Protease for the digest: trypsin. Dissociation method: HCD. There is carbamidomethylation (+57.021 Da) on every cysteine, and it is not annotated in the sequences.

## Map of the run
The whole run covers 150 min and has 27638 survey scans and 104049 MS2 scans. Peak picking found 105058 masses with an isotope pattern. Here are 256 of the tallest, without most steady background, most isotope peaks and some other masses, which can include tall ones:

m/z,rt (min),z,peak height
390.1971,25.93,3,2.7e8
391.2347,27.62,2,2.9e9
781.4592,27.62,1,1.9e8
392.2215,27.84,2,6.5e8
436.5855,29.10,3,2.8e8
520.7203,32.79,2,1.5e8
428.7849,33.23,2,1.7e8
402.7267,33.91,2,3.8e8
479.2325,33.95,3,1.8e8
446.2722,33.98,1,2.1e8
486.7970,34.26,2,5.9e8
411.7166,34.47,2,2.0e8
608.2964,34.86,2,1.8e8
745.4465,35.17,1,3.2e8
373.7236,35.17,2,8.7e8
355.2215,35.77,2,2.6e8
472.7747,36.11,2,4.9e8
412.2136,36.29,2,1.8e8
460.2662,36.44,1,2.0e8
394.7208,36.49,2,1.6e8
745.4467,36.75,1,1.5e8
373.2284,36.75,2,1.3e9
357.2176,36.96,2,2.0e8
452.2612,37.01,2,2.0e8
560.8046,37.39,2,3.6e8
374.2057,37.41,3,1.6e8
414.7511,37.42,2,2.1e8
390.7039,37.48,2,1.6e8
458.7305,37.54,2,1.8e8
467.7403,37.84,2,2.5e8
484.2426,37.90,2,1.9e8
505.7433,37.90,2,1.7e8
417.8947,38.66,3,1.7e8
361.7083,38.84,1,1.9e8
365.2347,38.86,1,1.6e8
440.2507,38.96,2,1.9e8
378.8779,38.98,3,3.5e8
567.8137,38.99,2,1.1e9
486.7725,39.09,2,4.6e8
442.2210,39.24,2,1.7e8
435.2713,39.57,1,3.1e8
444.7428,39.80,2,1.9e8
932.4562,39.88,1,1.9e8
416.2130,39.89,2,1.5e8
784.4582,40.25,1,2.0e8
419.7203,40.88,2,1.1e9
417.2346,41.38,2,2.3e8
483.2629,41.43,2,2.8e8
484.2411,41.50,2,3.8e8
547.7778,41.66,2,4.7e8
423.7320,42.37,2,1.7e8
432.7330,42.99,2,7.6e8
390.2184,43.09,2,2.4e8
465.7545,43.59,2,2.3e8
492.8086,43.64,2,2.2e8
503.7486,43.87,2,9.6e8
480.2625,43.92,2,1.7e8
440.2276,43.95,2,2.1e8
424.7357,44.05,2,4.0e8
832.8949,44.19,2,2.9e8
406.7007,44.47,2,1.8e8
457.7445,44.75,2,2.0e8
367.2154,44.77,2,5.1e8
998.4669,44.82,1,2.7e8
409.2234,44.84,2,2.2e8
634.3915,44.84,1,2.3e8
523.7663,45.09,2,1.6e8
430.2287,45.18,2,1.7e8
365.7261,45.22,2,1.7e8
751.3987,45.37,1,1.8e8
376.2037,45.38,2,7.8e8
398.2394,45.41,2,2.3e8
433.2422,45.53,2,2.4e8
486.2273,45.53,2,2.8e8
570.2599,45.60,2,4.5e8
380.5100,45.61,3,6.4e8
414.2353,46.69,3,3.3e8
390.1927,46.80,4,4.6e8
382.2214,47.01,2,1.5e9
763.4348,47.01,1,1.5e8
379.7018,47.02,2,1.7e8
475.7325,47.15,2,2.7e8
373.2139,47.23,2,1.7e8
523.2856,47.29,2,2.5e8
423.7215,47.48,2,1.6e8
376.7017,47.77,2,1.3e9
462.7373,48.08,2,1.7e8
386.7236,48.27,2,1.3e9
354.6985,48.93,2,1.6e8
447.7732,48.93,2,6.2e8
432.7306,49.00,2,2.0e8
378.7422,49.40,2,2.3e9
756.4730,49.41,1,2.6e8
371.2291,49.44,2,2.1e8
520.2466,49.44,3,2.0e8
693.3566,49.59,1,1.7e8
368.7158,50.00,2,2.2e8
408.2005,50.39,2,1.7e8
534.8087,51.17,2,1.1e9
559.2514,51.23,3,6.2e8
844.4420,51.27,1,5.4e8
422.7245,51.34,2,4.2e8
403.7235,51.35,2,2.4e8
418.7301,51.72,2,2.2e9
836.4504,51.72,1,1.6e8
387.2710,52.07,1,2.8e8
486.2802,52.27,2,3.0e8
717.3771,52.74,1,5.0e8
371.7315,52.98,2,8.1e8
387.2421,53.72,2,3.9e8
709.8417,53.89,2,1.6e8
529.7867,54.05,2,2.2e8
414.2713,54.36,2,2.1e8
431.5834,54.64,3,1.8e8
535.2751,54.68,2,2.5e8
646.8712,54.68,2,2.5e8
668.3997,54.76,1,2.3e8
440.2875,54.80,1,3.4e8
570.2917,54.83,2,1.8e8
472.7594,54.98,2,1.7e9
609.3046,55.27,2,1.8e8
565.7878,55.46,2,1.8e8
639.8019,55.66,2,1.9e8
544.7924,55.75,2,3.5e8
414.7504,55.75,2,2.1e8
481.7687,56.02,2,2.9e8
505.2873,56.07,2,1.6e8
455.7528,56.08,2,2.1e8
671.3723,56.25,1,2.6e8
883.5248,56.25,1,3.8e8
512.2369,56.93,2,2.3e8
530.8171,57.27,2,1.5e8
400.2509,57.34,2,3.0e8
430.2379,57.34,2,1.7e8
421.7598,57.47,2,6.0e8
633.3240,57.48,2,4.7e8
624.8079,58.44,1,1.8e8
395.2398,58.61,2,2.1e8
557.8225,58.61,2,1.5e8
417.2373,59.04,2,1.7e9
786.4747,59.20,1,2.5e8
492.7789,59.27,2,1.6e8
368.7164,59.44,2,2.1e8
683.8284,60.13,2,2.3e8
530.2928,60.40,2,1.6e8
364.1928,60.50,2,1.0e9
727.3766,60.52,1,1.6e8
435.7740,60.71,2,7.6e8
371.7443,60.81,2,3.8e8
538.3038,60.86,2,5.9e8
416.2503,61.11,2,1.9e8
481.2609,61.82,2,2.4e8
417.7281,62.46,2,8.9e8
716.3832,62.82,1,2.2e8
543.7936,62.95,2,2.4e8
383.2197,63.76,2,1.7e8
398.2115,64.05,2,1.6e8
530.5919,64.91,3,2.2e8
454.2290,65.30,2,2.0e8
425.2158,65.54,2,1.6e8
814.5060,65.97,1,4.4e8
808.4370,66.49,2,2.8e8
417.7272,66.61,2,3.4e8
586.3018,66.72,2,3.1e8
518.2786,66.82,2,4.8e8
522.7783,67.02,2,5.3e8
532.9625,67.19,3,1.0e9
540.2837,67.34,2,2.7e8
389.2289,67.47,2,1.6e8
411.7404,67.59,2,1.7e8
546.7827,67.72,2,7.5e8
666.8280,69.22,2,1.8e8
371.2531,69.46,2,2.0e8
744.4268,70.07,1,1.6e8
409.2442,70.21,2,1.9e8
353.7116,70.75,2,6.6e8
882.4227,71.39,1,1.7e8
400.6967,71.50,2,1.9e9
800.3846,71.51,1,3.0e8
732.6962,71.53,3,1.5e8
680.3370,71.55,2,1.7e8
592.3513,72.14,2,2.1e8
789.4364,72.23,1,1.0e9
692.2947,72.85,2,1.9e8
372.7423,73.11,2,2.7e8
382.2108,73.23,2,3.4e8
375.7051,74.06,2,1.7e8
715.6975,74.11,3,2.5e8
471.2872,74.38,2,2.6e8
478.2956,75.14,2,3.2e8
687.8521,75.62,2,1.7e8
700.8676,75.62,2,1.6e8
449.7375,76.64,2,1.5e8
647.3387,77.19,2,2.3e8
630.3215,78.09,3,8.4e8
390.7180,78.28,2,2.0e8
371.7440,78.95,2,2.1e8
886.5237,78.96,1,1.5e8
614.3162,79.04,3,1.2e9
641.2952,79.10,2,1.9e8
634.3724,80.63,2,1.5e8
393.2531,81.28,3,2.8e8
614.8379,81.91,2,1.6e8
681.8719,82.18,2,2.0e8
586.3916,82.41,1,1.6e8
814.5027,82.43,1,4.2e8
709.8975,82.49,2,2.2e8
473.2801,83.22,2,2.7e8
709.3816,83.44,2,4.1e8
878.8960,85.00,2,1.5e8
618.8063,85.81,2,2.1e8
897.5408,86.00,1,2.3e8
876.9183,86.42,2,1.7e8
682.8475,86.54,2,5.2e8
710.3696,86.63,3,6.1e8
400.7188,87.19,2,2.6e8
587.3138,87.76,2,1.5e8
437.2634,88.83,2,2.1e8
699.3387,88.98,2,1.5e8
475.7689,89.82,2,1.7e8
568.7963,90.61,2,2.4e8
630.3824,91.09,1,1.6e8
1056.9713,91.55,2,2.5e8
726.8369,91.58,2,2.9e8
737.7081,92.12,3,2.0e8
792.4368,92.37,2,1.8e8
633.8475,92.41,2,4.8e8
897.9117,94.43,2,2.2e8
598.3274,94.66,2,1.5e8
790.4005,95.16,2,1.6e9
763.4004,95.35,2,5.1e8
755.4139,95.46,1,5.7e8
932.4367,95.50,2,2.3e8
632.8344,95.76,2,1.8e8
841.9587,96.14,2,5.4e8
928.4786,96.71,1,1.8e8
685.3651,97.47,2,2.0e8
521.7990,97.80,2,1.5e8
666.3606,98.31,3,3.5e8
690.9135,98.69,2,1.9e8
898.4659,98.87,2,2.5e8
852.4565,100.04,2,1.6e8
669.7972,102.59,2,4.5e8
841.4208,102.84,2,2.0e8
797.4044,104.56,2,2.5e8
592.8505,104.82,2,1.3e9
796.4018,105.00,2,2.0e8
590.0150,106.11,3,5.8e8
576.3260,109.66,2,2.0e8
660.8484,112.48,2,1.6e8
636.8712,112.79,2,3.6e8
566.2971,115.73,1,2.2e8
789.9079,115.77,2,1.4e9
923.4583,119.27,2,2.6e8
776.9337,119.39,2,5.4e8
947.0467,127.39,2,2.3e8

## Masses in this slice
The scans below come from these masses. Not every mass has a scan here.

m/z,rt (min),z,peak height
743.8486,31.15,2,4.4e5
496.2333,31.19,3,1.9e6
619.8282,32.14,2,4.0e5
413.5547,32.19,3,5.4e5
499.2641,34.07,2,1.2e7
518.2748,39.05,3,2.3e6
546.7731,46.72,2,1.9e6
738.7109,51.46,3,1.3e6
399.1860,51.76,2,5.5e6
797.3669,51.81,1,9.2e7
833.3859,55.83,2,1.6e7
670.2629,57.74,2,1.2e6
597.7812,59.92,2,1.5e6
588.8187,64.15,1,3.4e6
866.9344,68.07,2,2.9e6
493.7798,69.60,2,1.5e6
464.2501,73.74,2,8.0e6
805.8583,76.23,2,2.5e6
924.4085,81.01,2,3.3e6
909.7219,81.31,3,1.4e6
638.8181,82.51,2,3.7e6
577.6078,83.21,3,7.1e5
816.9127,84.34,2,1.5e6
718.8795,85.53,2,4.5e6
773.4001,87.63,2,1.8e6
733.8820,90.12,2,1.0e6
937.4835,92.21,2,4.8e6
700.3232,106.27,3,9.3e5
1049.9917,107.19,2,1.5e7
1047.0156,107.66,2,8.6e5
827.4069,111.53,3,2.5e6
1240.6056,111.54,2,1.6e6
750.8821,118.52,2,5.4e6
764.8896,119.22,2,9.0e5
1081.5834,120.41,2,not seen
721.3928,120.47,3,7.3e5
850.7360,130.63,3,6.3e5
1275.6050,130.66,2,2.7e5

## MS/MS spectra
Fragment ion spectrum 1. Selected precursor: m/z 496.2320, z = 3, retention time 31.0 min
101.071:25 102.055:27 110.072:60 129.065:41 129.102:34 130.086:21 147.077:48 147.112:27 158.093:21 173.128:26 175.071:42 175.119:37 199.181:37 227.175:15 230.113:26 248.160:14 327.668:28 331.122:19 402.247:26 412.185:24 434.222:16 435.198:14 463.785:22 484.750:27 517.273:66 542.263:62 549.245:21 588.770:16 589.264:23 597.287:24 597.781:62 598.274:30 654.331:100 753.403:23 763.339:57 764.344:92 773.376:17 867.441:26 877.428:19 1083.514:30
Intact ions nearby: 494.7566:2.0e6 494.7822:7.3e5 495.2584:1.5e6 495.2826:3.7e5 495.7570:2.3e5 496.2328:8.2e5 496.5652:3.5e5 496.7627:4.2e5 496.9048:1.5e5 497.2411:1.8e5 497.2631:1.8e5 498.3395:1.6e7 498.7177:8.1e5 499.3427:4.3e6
Putative peptide: SSTQDTNVHDNLR, probability 99%
What each peak is:
immonium Q 101.071
immonium H 110.072
a2 147.077
y1-NH3 158.093
b2 175.071
y1 175.119
int(TQ) 230.113
y5²⁺ 327.668
int(DTN) 331.122
y3 402.247
y7²⁺ 434.222
y8²⁺ 484.750
y4 517.273
y9²⁺ 542.263
y10-H2O²⁺ 597.287
y10-NH3²⁺ 597.781
y5 654.331
y6 753.403
y7 867.441
y9 1083.514

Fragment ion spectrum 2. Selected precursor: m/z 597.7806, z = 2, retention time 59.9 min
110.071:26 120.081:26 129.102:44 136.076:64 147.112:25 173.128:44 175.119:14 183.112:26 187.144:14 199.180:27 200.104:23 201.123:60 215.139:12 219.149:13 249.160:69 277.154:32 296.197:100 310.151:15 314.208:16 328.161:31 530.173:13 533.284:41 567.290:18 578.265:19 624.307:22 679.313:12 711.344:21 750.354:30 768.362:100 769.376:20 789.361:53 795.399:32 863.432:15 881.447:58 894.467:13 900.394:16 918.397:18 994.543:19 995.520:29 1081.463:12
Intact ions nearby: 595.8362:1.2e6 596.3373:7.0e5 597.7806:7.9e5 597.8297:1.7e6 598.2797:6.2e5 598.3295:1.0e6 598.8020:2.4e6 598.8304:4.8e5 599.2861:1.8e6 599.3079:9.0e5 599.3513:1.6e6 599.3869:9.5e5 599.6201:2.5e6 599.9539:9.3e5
Putative peptide: IYEPSDDDLK, probability 85%; or another sequence or form, probability 15%
What each peak is:
y1-H2O 129.102
immonium Y 136.076
y1 147.112
a2 249.160
b2 277.154
int(PSDDD) 530.173
y7 789.361
y8-H2O 900.394
y8 918.397
y9 1081.463

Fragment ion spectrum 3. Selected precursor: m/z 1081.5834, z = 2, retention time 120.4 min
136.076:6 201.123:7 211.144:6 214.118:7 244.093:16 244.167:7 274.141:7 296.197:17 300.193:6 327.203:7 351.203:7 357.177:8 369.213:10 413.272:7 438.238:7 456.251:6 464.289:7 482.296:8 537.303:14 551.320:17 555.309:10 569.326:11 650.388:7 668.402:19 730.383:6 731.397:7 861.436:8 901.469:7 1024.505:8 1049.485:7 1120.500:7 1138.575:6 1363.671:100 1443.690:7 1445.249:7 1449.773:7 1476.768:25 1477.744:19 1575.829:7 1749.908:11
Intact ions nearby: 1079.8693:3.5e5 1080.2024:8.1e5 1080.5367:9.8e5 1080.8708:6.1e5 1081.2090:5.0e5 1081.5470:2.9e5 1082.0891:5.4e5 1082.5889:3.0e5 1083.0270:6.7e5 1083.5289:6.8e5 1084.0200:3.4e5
Putative peptide: LSIVSSVIPELYTTTNEAPK, probability 90%
What each peak is:
immonium Y 136.076
b2 201.123
int(IP) 211.144
int(NE) 244.093
y2 244.167
int(VSS) 274.141
b3-H2O 296.197
int(SIV) 300.193
b4 413.272
b5-H2O 482.296
b6-H2O 569.326
b7-H2O 668.402
y13-NH3²⁺ 730.383
y8 861.436
y9 1024.505
y12 1363.671
y13 1476.768
y14 1575.829
y16 1749.908

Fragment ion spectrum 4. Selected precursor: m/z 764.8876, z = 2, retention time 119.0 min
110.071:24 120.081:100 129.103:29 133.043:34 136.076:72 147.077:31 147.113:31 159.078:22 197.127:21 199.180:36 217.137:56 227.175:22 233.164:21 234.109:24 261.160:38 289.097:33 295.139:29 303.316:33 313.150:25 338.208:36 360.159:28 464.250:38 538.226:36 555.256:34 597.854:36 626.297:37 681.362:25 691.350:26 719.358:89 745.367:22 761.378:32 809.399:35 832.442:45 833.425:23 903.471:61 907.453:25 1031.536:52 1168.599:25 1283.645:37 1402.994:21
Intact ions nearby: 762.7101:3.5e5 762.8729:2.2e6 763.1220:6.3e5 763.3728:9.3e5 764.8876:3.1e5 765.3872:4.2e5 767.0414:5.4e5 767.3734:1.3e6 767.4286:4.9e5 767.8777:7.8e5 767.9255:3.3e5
Putative peptide: (pyro)-QLLCGAAIGTIDADK, probability 99%
What each peak is:
y1-H2O 129.103
immonium C(cam) 133.043
y1 147.113
a2 197.127
int(CGA) 289.097
b3 338.208
b5 555.256
b6 626.297
y7 719.358
y8 832.442
y9 903.471
y11 1031.536

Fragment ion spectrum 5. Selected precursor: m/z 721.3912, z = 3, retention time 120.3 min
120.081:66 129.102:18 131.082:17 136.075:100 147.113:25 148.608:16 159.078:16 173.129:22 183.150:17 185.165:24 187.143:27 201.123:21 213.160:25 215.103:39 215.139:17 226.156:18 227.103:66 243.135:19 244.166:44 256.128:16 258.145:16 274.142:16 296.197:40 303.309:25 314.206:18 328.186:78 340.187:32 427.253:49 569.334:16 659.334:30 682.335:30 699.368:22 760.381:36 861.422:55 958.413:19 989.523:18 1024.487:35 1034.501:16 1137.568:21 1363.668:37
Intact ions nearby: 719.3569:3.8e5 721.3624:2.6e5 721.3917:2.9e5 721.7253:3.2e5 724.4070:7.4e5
Same neutral mass as scan 3, at another charge and at about the same time. The peaks in common include that scan's b2, y2, y8, y9 and y12.
Putative peptide: LSIVSSVIPELYTTTNEAPK, probability 99%
What each peak is:
y1-H2O 129.102
immonium Y 136.075
y1 147.113
a2 173.129
int(IV-CO) 185.165
b2 201.123
int(IV) 213.160
int(EL-CO) 215.139
y2-H2O 226.156
int(PE) 227.103
int(EL) 243.135
y2 244.166
b3-H2O 296.197
b3 314.206
int(IPE) 340.187
b6-H2O 569.334
y6 659.334
y12²⁺ 682.335
y7 760.381
y8 861.422
y9 1024.487
y10 1137.568
y12 1363.668

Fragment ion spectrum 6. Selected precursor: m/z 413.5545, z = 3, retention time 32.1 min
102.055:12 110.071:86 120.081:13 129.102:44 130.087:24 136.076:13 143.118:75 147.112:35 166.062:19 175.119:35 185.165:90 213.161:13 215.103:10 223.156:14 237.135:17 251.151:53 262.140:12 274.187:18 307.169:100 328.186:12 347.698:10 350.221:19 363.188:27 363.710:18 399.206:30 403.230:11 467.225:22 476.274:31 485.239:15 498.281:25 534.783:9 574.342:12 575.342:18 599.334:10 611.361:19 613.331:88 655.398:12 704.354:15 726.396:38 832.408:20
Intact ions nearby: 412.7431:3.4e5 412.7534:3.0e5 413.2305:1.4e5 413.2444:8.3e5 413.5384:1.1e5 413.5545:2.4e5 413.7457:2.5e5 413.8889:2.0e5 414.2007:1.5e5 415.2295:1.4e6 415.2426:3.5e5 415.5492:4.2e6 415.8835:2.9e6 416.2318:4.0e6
Putative peptide: AVVHQAETEVR, probability 99%
What each peak is:
immonium E 102.055
immonium H 110.071
a2 143.118
y1 175.119
y2 274.187
y3 403.230
y8²⁺ 485.239
y9²⁺ 534.783
y6 704.354
y7 832.408

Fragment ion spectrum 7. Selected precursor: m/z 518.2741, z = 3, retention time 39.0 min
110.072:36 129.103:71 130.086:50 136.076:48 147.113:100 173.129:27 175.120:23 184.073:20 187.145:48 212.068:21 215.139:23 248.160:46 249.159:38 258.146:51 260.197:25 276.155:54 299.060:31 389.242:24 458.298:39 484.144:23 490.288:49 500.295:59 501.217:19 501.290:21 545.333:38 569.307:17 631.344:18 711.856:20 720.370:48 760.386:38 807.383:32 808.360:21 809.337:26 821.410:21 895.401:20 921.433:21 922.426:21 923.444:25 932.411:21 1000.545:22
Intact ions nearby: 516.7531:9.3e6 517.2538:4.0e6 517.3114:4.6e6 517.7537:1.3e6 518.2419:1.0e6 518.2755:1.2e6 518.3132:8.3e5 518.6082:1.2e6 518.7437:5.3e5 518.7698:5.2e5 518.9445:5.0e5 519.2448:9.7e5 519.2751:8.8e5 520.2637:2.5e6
Putative peptide: ISNTHNNNISPITK, probability 99%
What each peak is:
immonium H 110.072
y1-H2O 129.103
y1-NH3 130.086
y1 147.113
a2 173.129
y2 248.160
y4 458.298
y5 545.333
y10²⁺ 569.307
y13-NH3²⁺ 711.856
y13²⁺ 720.370
b8 895.401
y9 1000.545

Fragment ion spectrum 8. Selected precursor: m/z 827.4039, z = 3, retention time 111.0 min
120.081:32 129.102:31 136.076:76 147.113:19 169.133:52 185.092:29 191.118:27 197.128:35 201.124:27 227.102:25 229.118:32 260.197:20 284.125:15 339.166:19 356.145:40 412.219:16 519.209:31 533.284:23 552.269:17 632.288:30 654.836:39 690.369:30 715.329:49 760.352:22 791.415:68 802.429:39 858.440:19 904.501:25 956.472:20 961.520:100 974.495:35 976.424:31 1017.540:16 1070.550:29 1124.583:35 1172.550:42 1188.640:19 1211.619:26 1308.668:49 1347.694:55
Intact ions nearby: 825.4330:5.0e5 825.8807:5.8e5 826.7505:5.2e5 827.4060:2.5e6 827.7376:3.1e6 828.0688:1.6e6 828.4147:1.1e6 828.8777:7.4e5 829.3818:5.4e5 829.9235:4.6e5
Putative peptide: ELNLIDFDDDTTANTPSVTSPSK, probability 60%; or another sequence or form, probability 40%
What each peak is:
immonium F 120.081
y1-H2O 129.102
y1 147.113
b3-H2O 339.166
y8 802.429
y10 1017.540
y11-H2O 1070.550

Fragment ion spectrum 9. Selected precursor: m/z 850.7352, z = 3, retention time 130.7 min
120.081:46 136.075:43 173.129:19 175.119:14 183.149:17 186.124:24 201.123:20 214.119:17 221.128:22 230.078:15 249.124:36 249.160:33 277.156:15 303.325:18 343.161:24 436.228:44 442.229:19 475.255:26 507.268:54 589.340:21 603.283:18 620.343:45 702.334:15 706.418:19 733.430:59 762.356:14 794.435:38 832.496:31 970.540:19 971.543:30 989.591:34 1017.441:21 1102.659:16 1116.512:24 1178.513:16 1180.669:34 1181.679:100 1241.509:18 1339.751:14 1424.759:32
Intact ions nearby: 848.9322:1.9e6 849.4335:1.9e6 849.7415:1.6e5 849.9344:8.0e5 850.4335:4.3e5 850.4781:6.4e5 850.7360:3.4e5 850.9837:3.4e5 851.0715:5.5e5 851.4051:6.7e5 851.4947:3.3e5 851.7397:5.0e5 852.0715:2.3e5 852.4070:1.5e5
Putative peptide: VPNDGCLNFVDENDEVLLAGFGR, probability 90%
What each peak is:
immonium F 120.081
y1 175.119
y4 436.228
y5 507.268
y6 620.343
y7 733.430
y8 832.496
b9 1017.441
b10 1116.512

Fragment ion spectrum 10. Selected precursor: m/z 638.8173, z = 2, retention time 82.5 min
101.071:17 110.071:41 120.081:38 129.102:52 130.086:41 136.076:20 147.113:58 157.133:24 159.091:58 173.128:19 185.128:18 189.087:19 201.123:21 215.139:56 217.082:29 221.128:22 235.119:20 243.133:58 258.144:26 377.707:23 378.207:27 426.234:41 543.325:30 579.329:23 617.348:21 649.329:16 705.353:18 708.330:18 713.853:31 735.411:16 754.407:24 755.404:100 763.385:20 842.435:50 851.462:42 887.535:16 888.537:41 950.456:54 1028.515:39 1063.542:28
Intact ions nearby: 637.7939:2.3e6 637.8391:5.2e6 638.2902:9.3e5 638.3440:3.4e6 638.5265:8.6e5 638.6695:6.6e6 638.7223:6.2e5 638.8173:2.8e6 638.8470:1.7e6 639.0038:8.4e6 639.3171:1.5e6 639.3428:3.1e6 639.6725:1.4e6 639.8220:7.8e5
Putative peptide: FTWSPDTAPVR, probability 80%; or another sequence or form, probability 20%
What each peak is:
immonium F 120.081
immonium W 159.091
a2 221.128
y7²⁺ 378.207
y5 543.325
y7 755.404
y8 842.435
y9 1028.515

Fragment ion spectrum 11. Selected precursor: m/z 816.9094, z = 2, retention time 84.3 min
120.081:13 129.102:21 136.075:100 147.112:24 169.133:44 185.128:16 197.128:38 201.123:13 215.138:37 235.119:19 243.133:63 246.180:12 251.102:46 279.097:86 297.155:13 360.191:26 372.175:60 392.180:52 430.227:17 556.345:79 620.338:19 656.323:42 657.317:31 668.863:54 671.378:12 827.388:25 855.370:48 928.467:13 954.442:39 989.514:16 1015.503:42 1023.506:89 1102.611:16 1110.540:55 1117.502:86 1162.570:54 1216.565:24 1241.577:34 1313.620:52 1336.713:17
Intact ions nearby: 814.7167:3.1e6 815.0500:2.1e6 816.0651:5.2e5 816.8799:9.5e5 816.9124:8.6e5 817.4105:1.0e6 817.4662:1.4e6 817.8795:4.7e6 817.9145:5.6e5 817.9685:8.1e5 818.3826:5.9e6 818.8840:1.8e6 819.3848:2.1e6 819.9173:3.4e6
Putative peptide: LEEVFSEQDPAQLK, probability 99%
What each peak is:
immonium F 120.081
y1-H2O 129.102
y1 147.112
a2 215.138
b2 243.133
int(PAQ) 297.155
b3 372.175
y5 556.345
y8 928.467
y9 1015.503
y10 1162.570

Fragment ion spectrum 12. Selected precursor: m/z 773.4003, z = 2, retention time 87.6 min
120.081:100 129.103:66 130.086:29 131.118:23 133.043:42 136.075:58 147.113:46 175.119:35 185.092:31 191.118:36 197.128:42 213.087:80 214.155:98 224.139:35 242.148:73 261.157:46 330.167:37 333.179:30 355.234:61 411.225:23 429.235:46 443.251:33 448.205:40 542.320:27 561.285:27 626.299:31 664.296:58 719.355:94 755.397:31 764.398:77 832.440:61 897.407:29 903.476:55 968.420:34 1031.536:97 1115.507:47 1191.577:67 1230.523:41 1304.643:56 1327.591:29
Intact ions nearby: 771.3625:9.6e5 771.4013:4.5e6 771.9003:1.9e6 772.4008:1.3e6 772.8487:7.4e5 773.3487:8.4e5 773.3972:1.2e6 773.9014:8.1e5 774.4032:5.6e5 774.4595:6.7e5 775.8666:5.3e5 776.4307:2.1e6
Relative to scan 4, this peptide measures about 17.03 Da heavier. The peaks in common include scan 4's y1, y7, y8, y9 and y11. Shifted by that mass: that scan's b3 to 355.234.
Putative peptide: QLLCGAAIGTIDADK, probability 99%
What each peak is:
y1-H2O 129.103
y1-NH3 130.086
immonium C(cam) 133.043
y1 147.113
a2 214.155
b2-H2O 224.139
b2 242.148
int(TID) 330.167
y3 333.179
b3 355.234
y4 448.205
y5 561.285
b6-NH3 626.299
y7 719.355
prec-H2O²⁺ 764.398
y8 832.440
y9 903.476
y11 1031.536
y12 1191.577
y13 1304.643

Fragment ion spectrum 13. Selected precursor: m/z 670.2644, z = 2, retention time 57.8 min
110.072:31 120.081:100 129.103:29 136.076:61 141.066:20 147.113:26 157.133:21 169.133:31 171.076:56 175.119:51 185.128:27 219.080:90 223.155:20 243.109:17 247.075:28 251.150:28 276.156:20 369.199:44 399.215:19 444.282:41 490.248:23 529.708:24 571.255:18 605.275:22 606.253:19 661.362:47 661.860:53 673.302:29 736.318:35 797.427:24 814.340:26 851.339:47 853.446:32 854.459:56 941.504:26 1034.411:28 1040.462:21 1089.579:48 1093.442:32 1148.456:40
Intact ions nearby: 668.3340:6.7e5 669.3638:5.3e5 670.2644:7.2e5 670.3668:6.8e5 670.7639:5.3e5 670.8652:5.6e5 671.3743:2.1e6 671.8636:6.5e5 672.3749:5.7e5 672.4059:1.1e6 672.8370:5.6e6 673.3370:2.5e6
Putative peptide: DMNQDMDDVEK, probability 99%
What each peak is:
y1-H2O 129.103
y1 147.113
a2 219.080
b2 247.075
y2 276.156
y4 490.248
y5 605.275
y6 736.318
y7 851.339
y9 1093.442

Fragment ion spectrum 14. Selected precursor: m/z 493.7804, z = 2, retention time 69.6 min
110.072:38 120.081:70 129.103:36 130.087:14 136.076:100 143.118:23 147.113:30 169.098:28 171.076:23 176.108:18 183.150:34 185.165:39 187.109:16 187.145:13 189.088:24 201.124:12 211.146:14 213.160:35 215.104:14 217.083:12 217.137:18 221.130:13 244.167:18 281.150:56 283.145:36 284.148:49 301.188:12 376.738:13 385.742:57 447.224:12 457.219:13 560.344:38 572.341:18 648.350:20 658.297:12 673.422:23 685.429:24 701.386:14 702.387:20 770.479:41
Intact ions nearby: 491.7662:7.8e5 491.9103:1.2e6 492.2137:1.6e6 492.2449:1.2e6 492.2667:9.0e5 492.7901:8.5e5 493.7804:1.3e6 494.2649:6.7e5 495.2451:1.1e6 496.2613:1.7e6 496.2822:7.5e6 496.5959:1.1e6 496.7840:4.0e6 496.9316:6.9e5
Putative peptide: TDPLTALQK, probability 99%
What each peak is:
y1-H2O 129.103
y1-NH3 130.087
y1 147.113
a2 189.088
b2 217.083
y7-H2O²⁺ 376.738
y7²⁺ 385.742
y5 560.344
y6 673.422
y7 770.479

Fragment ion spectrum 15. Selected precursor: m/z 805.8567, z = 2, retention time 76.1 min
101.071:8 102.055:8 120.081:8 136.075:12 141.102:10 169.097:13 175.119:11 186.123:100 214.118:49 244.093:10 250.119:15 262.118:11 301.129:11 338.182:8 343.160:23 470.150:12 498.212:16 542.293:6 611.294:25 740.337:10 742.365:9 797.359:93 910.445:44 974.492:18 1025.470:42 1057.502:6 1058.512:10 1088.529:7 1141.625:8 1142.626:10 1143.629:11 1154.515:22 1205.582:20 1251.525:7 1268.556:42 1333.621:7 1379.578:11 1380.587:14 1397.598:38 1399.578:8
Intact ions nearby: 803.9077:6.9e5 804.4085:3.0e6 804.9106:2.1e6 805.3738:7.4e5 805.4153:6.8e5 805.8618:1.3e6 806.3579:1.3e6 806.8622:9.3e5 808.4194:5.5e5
Putative peptide: NVENEDIGELCYR, probability 99%
What each peak is:
immonium E 102.055
immonium Y 136.075
y1 175.119
a2 186.123
b2 214.118
int(EN) 244.093
y2 338.182
b3 343.160
y3 498.212
y4 611.294
y5 740.337
y6 797.359
y7 910.445
y8 1025.470
y9 1154.515
y10-NH3 1251.525
y10 1268.556
y11-H2O 1379.578
y11-H2O isotope 1380.587
y11 1397.598

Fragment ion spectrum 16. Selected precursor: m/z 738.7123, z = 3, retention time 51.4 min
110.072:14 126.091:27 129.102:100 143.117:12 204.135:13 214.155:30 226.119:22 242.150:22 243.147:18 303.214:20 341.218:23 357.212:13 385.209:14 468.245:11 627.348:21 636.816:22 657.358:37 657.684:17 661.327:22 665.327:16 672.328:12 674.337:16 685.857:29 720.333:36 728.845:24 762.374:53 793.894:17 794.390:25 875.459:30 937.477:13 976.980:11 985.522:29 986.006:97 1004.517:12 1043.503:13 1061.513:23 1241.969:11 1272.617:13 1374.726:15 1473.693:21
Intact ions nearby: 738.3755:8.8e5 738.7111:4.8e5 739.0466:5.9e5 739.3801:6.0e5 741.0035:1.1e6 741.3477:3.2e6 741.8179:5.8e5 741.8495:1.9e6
Putative peptide: KNPSSIIGSGPNGEITENDRK at M+1, probability 99%
What each peak is:
y1-H2O 129.102
b2-NH3 226.119
b2 243.147
y2 303.214
int(PSSI) 385.209
b6 627.348
y11²⁺ 636.816
y5 661.327
y12²⁺ 665.327
y14-NH3²⁺ 728.845
y6 762.374
y15²⁺ 793.894
y15²⁺ isotope 794.390
y7 875.459
y18²⁺ 937.477
y19-H2O²⁺ 976.980
y19²⁺ 986.006
y8 1004.517
y9-H2O 1043.503
y9 1061.513
y11 1272.617
y14 1473.693

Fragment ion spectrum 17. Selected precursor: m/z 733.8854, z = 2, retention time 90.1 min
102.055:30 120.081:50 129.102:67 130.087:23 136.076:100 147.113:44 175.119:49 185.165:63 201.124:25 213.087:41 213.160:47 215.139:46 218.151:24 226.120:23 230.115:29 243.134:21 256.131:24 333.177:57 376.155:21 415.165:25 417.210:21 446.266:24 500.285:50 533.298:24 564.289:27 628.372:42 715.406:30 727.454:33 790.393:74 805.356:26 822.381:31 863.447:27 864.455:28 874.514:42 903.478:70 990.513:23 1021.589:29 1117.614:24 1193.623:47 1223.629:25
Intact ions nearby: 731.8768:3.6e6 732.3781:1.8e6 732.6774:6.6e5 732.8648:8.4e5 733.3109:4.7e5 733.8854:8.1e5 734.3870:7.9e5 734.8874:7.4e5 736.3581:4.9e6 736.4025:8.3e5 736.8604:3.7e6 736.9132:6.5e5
Putative peptide: SSVGDFFVKPLDR, probability 99%
What each peak is:
immonium F 120.081
y1 175.119
b3-H2O 256.131
y4 500.285
y5 628.372
y6 727.454
y7 874.514
y8 1021.589
y10 1193.623

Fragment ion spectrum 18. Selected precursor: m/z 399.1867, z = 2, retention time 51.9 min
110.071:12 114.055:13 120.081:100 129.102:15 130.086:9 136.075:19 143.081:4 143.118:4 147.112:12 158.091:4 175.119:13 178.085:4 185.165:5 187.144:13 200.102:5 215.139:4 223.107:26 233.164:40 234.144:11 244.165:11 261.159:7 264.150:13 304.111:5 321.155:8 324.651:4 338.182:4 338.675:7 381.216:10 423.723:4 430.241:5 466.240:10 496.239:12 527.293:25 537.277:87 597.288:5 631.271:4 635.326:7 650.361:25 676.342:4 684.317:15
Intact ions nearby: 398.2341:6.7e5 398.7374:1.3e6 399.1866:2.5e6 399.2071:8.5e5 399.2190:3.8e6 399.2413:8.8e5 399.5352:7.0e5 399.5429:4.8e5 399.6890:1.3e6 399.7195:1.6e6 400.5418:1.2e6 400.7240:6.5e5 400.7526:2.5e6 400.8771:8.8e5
Putative peptide: (ac)-ASTDFSK, probability 99%
What each peak is:
b1 114.055
immonium F 120.081
y1-H2O 129.102
y1-NH3 130.086
y1 147.112
y2 234.144
int(STD) 304.111
y3 381.216
y4 496.239
y5 597.288
y6 684.317

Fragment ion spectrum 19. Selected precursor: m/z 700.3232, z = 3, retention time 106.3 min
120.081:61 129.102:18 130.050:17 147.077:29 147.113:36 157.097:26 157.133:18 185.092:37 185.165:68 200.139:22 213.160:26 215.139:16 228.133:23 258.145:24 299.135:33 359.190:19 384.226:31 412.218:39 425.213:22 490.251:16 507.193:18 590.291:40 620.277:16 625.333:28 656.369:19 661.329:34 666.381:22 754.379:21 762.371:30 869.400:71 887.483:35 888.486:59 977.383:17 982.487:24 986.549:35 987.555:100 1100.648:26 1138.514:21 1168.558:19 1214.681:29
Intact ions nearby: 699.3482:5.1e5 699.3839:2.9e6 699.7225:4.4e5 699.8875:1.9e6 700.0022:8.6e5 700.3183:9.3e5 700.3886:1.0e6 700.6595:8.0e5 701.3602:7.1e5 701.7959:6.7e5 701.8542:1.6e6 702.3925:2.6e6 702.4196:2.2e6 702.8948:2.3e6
Putative peptide: (ac)-SSNNSGLSAAGEIDESLYSR, probability 90%
What each peak is:
b1 130.050
y3 425.213
y5 625.333
y6 754.379
y7 869.400
y8 982.487
y10 1168.558

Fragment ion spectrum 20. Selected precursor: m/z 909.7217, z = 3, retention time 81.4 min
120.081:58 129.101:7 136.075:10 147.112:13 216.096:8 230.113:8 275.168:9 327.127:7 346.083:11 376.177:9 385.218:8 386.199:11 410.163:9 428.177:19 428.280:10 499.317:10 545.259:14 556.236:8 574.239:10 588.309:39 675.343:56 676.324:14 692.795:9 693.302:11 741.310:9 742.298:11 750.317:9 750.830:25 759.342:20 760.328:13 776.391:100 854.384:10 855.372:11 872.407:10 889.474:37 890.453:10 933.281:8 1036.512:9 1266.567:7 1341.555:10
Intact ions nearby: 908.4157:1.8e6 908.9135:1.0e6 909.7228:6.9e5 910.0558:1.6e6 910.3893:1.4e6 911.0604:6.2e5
Putative peptide: ETNTQGQLDDDEDDDFLTSGQQQK, probability 90%
What each peak is:
immonium F 120.081
y1-H2O 129.101
y1 147.112
int(TN) 216.096
int(TQ) 230.113
y2 275.168
b3-H2O 327.127
y3-H2O 385.218
y3-NH3 386.199
b4-H2O 428.177
b5-H2O 556.236
b5 574.239
y5 588.309
y6 675.343
b7-H2O 741.310
b7-NH3 742.298
b7 759.342
y7 776.391
b8-H2O 854.384
b8-NH3 855.372
b8 872.407
y8 889.474

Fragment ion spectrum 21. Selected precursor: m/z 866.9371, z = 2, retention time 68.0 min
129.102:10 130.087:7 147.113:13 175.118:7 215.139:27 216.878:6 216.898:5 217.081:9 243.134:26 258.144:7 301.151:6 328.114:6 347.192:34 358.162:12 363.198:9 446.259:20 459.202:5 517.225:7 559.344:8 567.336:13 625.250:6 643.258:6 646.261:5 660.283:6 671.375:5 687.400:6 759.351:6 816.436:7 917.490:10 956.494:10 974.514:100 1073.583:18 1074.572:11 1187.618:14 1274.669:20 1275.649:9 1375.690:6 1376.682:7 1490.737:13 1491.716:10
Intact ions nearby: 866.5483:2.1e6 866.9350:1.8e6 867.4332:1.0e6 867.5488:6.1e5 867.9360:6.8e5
Putative peptide: IEDTSNVGTEQLVAEK, probability 99%
What each peak is:
y1-H2O 129.102
y1-NH3 130.087
y1 147.113
a2 215.139
int(DT) 217.081
b2 243.134
y2-H2O 258.144
int(SNV) 301.151
y3 347.192
b3 358.162
y4 446.259
b4 459.202
y5 559.344
b6-NH3 643.258
b6 660.283
y6 687.400
b7 759.351
y7 816.436
y8 917.490
y9-H2O 956.494
y9 974.514
y10 1073.583
y11 1187.618
y12 1274.669
y13 1375.690
y13 isotope 1376.682
y14 1490.737

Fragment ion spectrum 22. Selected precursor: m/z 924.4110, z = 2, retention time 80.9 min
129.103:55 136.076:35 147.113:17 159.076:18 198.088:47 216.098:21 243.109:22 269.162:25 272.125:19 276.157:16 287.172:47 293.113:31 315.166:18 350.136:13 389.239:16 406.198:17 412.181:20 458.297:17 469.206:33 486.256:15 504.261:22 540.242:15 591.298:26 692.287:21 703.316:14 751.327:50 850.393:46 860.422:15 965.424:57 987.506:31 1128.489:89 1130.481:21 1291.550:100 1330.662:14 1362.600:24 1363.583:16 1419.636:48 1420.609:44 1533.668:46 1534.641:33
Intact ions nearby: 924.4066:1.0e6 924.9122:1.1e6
Putative peptide: GTGVNGAYYDVCSDIEK, probability 99%
What each peak is:
y1-H2O 129.103
immonium Y 136.076
y1 147.113
b2 159.076
b3-H2O 198.088
b3 216.098
int(NGA) 243.109
y2 276.157
a4 287.172
b4 315.166
y3 389.239
b5-NH3 412.181
b6-NH3 469.206
y4-H2O 486.256
y4 504.261
b7-NH3 540.242
y5 591.298
y6 751.327
y7 850.393
y8 965.424
y9 1128.489
y10 1291.550
y11 1362.600

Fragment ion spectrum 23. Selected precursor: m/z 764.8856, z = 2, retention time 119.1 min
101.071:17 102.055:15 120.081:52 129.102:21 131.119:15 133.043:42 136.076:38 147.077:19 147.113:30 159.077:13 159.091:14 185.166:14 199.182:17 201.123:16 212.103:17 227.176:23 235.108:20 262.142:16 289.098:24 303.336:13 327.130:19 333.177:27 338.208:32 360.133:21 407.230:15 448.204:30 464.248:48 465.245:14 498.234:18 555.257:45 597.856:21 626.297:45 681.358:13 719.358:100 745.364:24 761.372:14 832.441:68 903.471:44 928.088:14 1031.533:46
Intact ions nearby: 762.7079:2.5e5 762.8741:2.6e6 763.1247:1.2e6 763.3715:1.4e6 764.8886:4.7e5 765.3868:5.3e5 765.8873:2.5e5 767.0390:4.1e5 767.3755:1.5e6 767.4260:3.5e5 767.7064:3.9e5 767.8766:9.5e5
Same precursor as scan 4 and at about the same time. The peaks in common include scan 4's b3, b5, b6, y1, y7, y8, y9 and y11.
Putative peptide: (pyro)-QLLCGAAIGTIDADK, probability 99%
What each peak is:
immonium Q 101.071
y1-H2O 129.102
immonium C(cam) 133.043
y1 147.113
int(GT) 159.077
int(LL-CO) 199.182
int(LL) 227.176
y2 262.142
int(CGA) 289.098
y3 333.177
b3 338.208
int(CGAA) 360.133
y4 448.204
b4 498.234
b5 555.257
b6 626.297
y7 719.358
y8 832.441
y9 903.471
y11 1031.533

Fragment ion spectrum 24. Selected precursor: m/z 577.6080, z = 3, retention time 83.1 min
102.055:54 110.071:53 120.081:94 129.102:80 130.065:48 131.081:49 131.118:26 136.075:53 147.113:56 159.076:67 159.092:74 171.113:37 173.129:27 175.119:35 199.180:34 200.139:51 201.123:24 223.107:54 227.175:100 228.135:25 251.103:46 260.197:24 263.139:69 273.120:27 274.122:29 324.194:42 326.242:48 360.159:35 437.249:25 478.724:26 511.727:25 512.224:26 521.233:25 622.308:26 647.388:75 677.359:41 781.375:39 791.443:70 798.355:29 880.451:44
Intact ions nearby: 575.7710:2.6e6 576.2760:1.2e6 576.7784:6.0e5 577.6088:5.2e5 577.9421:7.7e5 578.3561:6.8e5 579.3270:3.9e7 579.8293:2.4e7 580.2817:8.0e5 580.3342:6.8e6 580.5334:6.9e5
Putative peptide: TCSYVEEAGSPLVYR, probability 90%
What each peak is:
immonium E 102.055
immonium Y 136.075
y1 175.119
y5²⁺ 324.194
y3 437.249
y5 647.388
y7 791.443

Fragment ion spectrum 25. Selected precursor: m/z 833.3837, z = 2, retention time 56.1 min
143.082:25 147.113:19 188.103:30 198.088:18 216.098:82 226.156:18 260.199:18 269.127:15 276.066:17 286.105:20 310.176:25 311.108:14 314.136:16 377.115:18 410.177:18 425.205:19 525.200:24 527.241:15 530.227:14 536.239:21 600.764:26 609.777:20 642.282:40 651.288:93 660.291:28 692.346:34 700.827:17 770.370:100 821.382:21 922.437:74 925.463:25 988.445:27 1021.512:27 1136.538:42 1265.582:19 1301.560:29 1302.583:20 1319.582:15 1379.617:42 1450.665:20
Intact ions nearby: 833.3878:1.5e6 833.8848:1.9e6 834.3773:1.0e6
Putative peptide: NTANEDVTESTEDLK, probability 90%
What each peak is:
y1 147.113
a2 188.103
b2-H2O 198.088
b2 216.098
y2 260.199
b3-H2O 269.127
b5 530.227
y6 692.346
y7 821.382
y8 922.437
y9 1021.512
y10 1136.538
y11 1265.582
y12 1379.617
y13 1450.665

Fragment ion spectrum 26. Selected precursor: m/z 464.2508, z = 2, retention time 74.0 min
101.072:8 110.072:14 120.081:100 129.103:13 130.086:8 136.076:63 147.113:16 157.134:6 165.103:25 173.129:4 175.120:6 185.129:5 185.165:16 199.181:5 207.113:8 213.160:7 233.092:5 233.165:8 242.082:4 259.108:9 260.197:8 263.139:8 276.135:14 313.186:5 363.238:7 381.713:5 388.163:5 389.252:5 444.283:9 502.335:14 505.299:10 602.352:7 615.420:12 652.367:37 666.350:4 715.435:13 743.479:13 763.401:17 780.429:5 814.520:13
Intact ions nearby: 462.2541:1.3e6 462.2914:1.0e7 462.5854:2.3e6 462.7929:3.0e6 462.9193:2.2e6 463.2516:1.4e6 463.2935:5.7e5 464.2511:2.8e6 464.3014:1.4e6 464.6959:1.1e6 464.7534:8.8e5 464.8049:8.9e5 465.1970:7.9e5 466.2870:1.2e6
Putative peptide: FQFSSALK, probability 99%
What each peak is:
immonium Q 101.072
immonium F 120.081
y1-H2O 129.103
y1-NH3 130.086
y1 147.113
int(AL-CO) 157.134
int(AL) 185.129
b2-NH3 259.108
y2 260.197
b2 276.135
y7-H2O²⁺ 381.713
y5 505.299
y6 652.367
y7-NH3 763.401
y7 780.429

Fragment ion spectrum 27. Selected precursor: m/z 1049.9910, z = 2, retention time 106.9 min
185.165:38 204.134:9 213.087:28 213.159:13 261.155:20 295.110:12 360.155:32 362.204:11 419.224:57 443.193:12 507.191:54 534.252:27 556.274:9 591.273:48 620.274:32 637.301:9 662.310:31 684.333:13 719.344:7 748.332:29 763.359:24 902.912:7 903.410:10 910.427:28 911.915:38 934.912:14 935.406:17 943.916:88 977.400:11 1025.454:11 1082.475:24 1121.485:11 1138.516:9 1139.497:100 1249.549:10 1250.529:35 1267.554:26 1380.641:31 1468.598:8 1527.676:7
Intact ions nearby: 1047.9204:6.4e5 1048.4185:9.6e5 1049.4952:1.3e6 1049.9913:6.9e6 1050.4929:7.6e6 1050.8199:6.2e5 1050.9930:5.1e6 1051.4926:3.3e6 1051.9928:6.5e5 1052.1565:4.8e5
Putative peptide: (ac)-SSNNSGLSAAGEIDESLYSR, probability 60%; or another sequence or form, probability 40%
What each peak is:
y13-NH3 1380.641

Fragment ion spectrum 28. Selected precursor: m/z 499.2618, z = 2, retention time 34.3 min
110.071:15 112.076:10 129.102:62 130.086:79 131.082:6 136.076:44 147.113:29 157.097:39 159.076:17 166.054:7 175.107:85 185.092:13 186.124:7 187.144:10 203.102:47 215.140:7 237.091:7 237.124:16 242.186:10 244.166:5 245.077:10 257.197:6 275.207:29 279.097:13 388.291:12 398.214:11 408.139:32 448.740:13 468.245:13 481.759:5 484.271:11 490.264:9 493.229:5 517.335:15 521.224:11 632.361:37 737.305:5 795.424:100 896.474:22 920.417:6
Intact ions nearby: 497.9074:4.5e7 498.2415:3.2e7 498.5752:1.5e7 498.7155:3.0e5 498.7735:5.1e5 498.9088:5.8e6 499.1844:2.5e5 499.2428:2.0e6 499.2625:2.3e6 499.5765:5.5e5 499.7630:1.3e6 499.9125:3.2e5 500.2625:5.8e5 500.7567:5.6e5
Putative peptide: TTYDEIKK, probability 99%
What each peak is:
y1-H2O 129.102
y1-NH3 130.086
immonium Y 136.076
y1 147.113
a2 175.107
b2-H2O 185.092
b2 203.102
int(IK) 242.186
int(DE) 245.077
y2-H2O 257.197
y2 275.207
int(YD) 279.097
y3 388.291
y6²⁺ 398.214
int(YDE) 408.139
y7²⁺ 448.740
y4 517.335
int(YDEI) 521.224
y5 632.361
y6 795.424
y7 896.474

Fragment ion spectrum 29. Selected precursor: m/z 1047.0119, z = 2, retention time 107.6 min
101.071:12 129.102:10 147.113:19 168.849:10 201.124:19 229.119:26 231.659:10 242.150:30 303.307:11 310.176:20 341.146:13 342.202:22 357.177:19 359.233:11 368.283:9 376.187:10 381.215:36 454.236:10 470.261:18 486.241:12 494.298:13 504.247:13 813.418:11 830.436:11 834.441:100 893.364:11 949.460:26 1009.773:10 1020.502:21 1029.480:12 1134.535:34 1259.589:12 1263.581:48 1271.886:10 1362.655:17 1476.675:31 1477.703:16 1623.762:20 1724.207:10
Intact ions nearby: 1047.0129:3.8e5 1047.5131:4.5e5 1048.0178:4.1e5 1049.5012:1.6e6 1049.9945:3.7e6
Putative peptide: IDLQFNVENADPNEIAYK, probability 99%
What each peak is:
immonium Q 101.071
y1-H2O 129.102
y1 147.113
a2 201.124
b2 229.119
int(LQ) 242.150
y2 310.176
int(PNE) 341.146
b3 342.202
int(DLQ) 357.177
y3 381.215
b4 470.261
y4 494.298
int(DLQF) 504.247
b7-NH3 813.418
b7 830.436
y7 834.441
y8 949.460
y9 1020.502
y10 1134.535
b11 1259.589
y11 1263.581
y12 1362.655
y13 1476.675
y14 1623.762

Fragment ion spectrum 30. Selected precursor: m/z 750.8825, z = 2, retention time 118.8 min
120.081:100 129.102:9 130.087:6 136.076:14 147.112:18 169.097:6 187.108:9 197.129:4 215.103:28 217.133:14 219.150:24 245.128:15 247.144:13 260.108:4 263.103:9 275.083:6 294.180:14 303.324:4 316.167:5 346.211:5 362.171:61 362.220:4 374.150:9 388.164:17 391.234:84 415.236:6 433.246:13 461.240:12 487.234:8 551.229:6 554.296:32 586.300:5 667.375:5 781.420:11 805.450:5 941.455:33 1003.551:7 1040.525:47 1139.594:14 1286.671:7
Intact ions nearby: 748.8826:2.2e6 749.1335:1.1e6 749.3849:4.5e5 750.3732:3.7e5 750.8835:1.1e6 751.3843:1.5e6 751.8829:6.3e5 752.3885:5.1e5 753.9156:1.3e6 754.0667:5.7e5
Putative peptide: VDFVVCNLYPFK, probability 99%
What each peak is:
immonium F 120.081
y1-H2O 129.102
y1-NH3 130.087
immonium Y 136.076
y1 147.112
a2 187.108
b2 215.103
int(PF-CO) 217.133
int(FV-CO) 219.150
int(PF) 245.128
int(FV) 247.144
int(VC) 260.108
int(DF) 263.103
int(CN) 275.083
y2 294.180
int(FVV) 346.211
b3 362.171
int(VCN) 374.150
int(CNL) 388.164
y3 391.234
a4 433.246
b4 461.240
int(VCNL) 487.234
int(CNLY) 551.229
y4 554.296
y6 781.420
y7 941.455
y8 1040.525
y9 1139.594
y10 1286.671

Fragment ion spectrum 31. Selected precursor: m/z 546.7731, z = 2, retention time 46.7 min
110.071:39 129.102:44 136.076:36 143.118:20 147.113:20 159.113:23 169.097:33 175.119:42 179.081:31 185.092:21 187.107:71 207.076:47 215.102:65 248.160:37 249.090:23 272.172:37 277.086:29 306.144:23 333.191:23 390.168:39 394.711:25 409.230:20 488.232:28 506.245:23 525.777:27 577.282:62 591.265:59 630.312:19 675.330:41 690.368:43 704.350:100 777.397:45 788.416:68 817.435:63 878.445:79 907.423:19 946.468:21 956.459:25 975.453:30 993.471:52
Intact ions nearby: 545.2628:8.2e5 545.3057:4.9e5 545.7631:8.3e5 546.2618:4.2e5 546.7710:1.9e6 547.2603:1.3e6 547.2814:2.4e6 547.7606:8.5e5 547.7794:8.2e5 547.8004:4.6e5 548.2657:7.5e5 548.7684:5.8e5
Putative peptide: VDTSLAEETK, probability 99%
What each peak is:
y1-H2O 129.102
y1 147.113
a2 187.107
b2 215.102
y2 248.160
y4-H2O 488.232
y4 506.245
y5 577.282
y6 690.368
y7 777.397
y8 878.445
y9-H2O 975.453
y9 993.471

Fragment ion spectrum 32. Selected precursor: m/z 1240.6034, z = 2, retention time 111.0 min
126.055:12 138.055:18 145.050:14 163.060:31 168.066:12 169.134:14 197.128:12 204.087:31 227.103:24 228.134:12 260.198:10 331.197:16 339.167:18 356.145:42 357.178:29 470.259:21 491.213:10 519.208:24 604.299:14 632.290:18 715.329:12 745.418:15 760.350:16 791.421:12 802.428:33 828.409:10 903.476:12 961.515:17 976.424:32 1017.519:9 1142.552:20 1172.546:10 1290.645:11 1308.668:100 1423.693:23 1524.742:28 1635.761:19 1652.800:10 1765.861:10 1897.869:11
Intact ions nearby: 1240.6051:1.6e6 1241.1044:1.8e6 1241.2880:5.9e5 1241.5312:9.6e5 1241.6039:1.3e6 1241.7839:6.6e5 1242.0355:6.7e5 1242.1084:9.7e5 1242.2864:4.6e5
Putative peptide: ELNLIDFDDDTTANTPSVTSPSK, probability 90%
What each peak is:
y3 331.197
b3-H2O 339.167
b3 357.178
b4 470.259
int(IDFD) 491.213
y8 802.428
b7-NH3 828.409
y9 903.476
y10 1017.519
y13 1290.645

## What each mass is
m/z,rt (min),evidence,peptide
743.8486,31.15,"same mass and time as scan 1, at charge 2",SSTQDTNVHDNLR
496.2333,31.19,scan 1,SSTQDTNVHDNLR
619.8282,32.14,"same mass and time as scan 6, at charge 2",AVVHQAETEVR
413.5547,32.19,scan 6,AVVHQAETEVR
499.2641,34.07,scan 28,TTYDEIKK
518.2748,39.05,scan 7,ISNTHNNNISPITK
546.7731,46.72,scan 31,VDTSLAEETK
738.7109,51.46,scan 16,KNPSSIIGSGPNGEITENDRK at M+1
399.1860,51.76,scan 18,(ac)-ASTDFSK
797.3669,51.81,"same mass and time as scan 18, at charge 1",(ac)-ASTDFSK
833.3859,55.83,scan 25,NTANEDVTESTEDLK
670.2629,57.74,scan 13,DMNQDMDDVEK
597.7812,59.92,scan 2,IYEPSDDDLK
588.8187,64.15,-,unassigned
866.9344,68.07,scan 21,IEDTSNVGTEQLVAEK
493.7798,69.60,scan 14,TDPLTALQK
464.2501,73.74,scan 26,FQFSSALK
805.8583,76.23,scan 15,NVENEDIGELCYR
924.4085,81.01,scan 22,GTGVNGAYYDVCSDIEK
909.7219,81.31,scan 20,ETNTQGQLDDDEDDDFLTSGQQQK
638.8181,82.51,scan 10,FTWSPDTAPVR (uncertain)
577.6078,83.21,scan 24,TCSYVEEAGSPLVYR
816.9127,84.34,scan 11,LEEVFSEQDPAQLK
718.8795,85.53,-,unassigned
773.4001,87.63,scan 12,QLLCGAAIGTIDADK
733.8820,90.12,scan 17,SSVGDFFVKPLDR
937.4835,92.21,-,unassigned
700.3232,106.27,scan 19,(ac)-SSNNSGLSAAGEIDESLYSR
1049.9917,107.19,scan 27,(ac)-SSNNSGLSAAGEIDESLYSR (uncertain)
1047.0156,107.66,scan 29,IDLQFNVENADPNEIAYK
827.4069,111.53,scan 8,ELNLIDFDDDTTANTPSVTSPSK (uncertain)
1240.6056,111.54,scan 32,ELNLIDFDDDTTANTPSVTSPSK
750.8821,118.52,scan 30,VDFVVCNLYPFK
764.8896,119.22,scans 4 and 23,(pyro)-QLLCGAAIGTIDADK
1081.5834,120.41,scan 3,LSIVSSVIPELYTTTNEAPK
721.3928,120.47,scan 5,LSIVSSVIPELYTTTNEAPK
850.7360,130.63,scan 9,VPNDGCLNFVDENDEVLLAGFGR
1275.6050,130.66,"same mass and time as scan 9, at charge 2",VPNDGCLNFVDENDEVLLAGFGR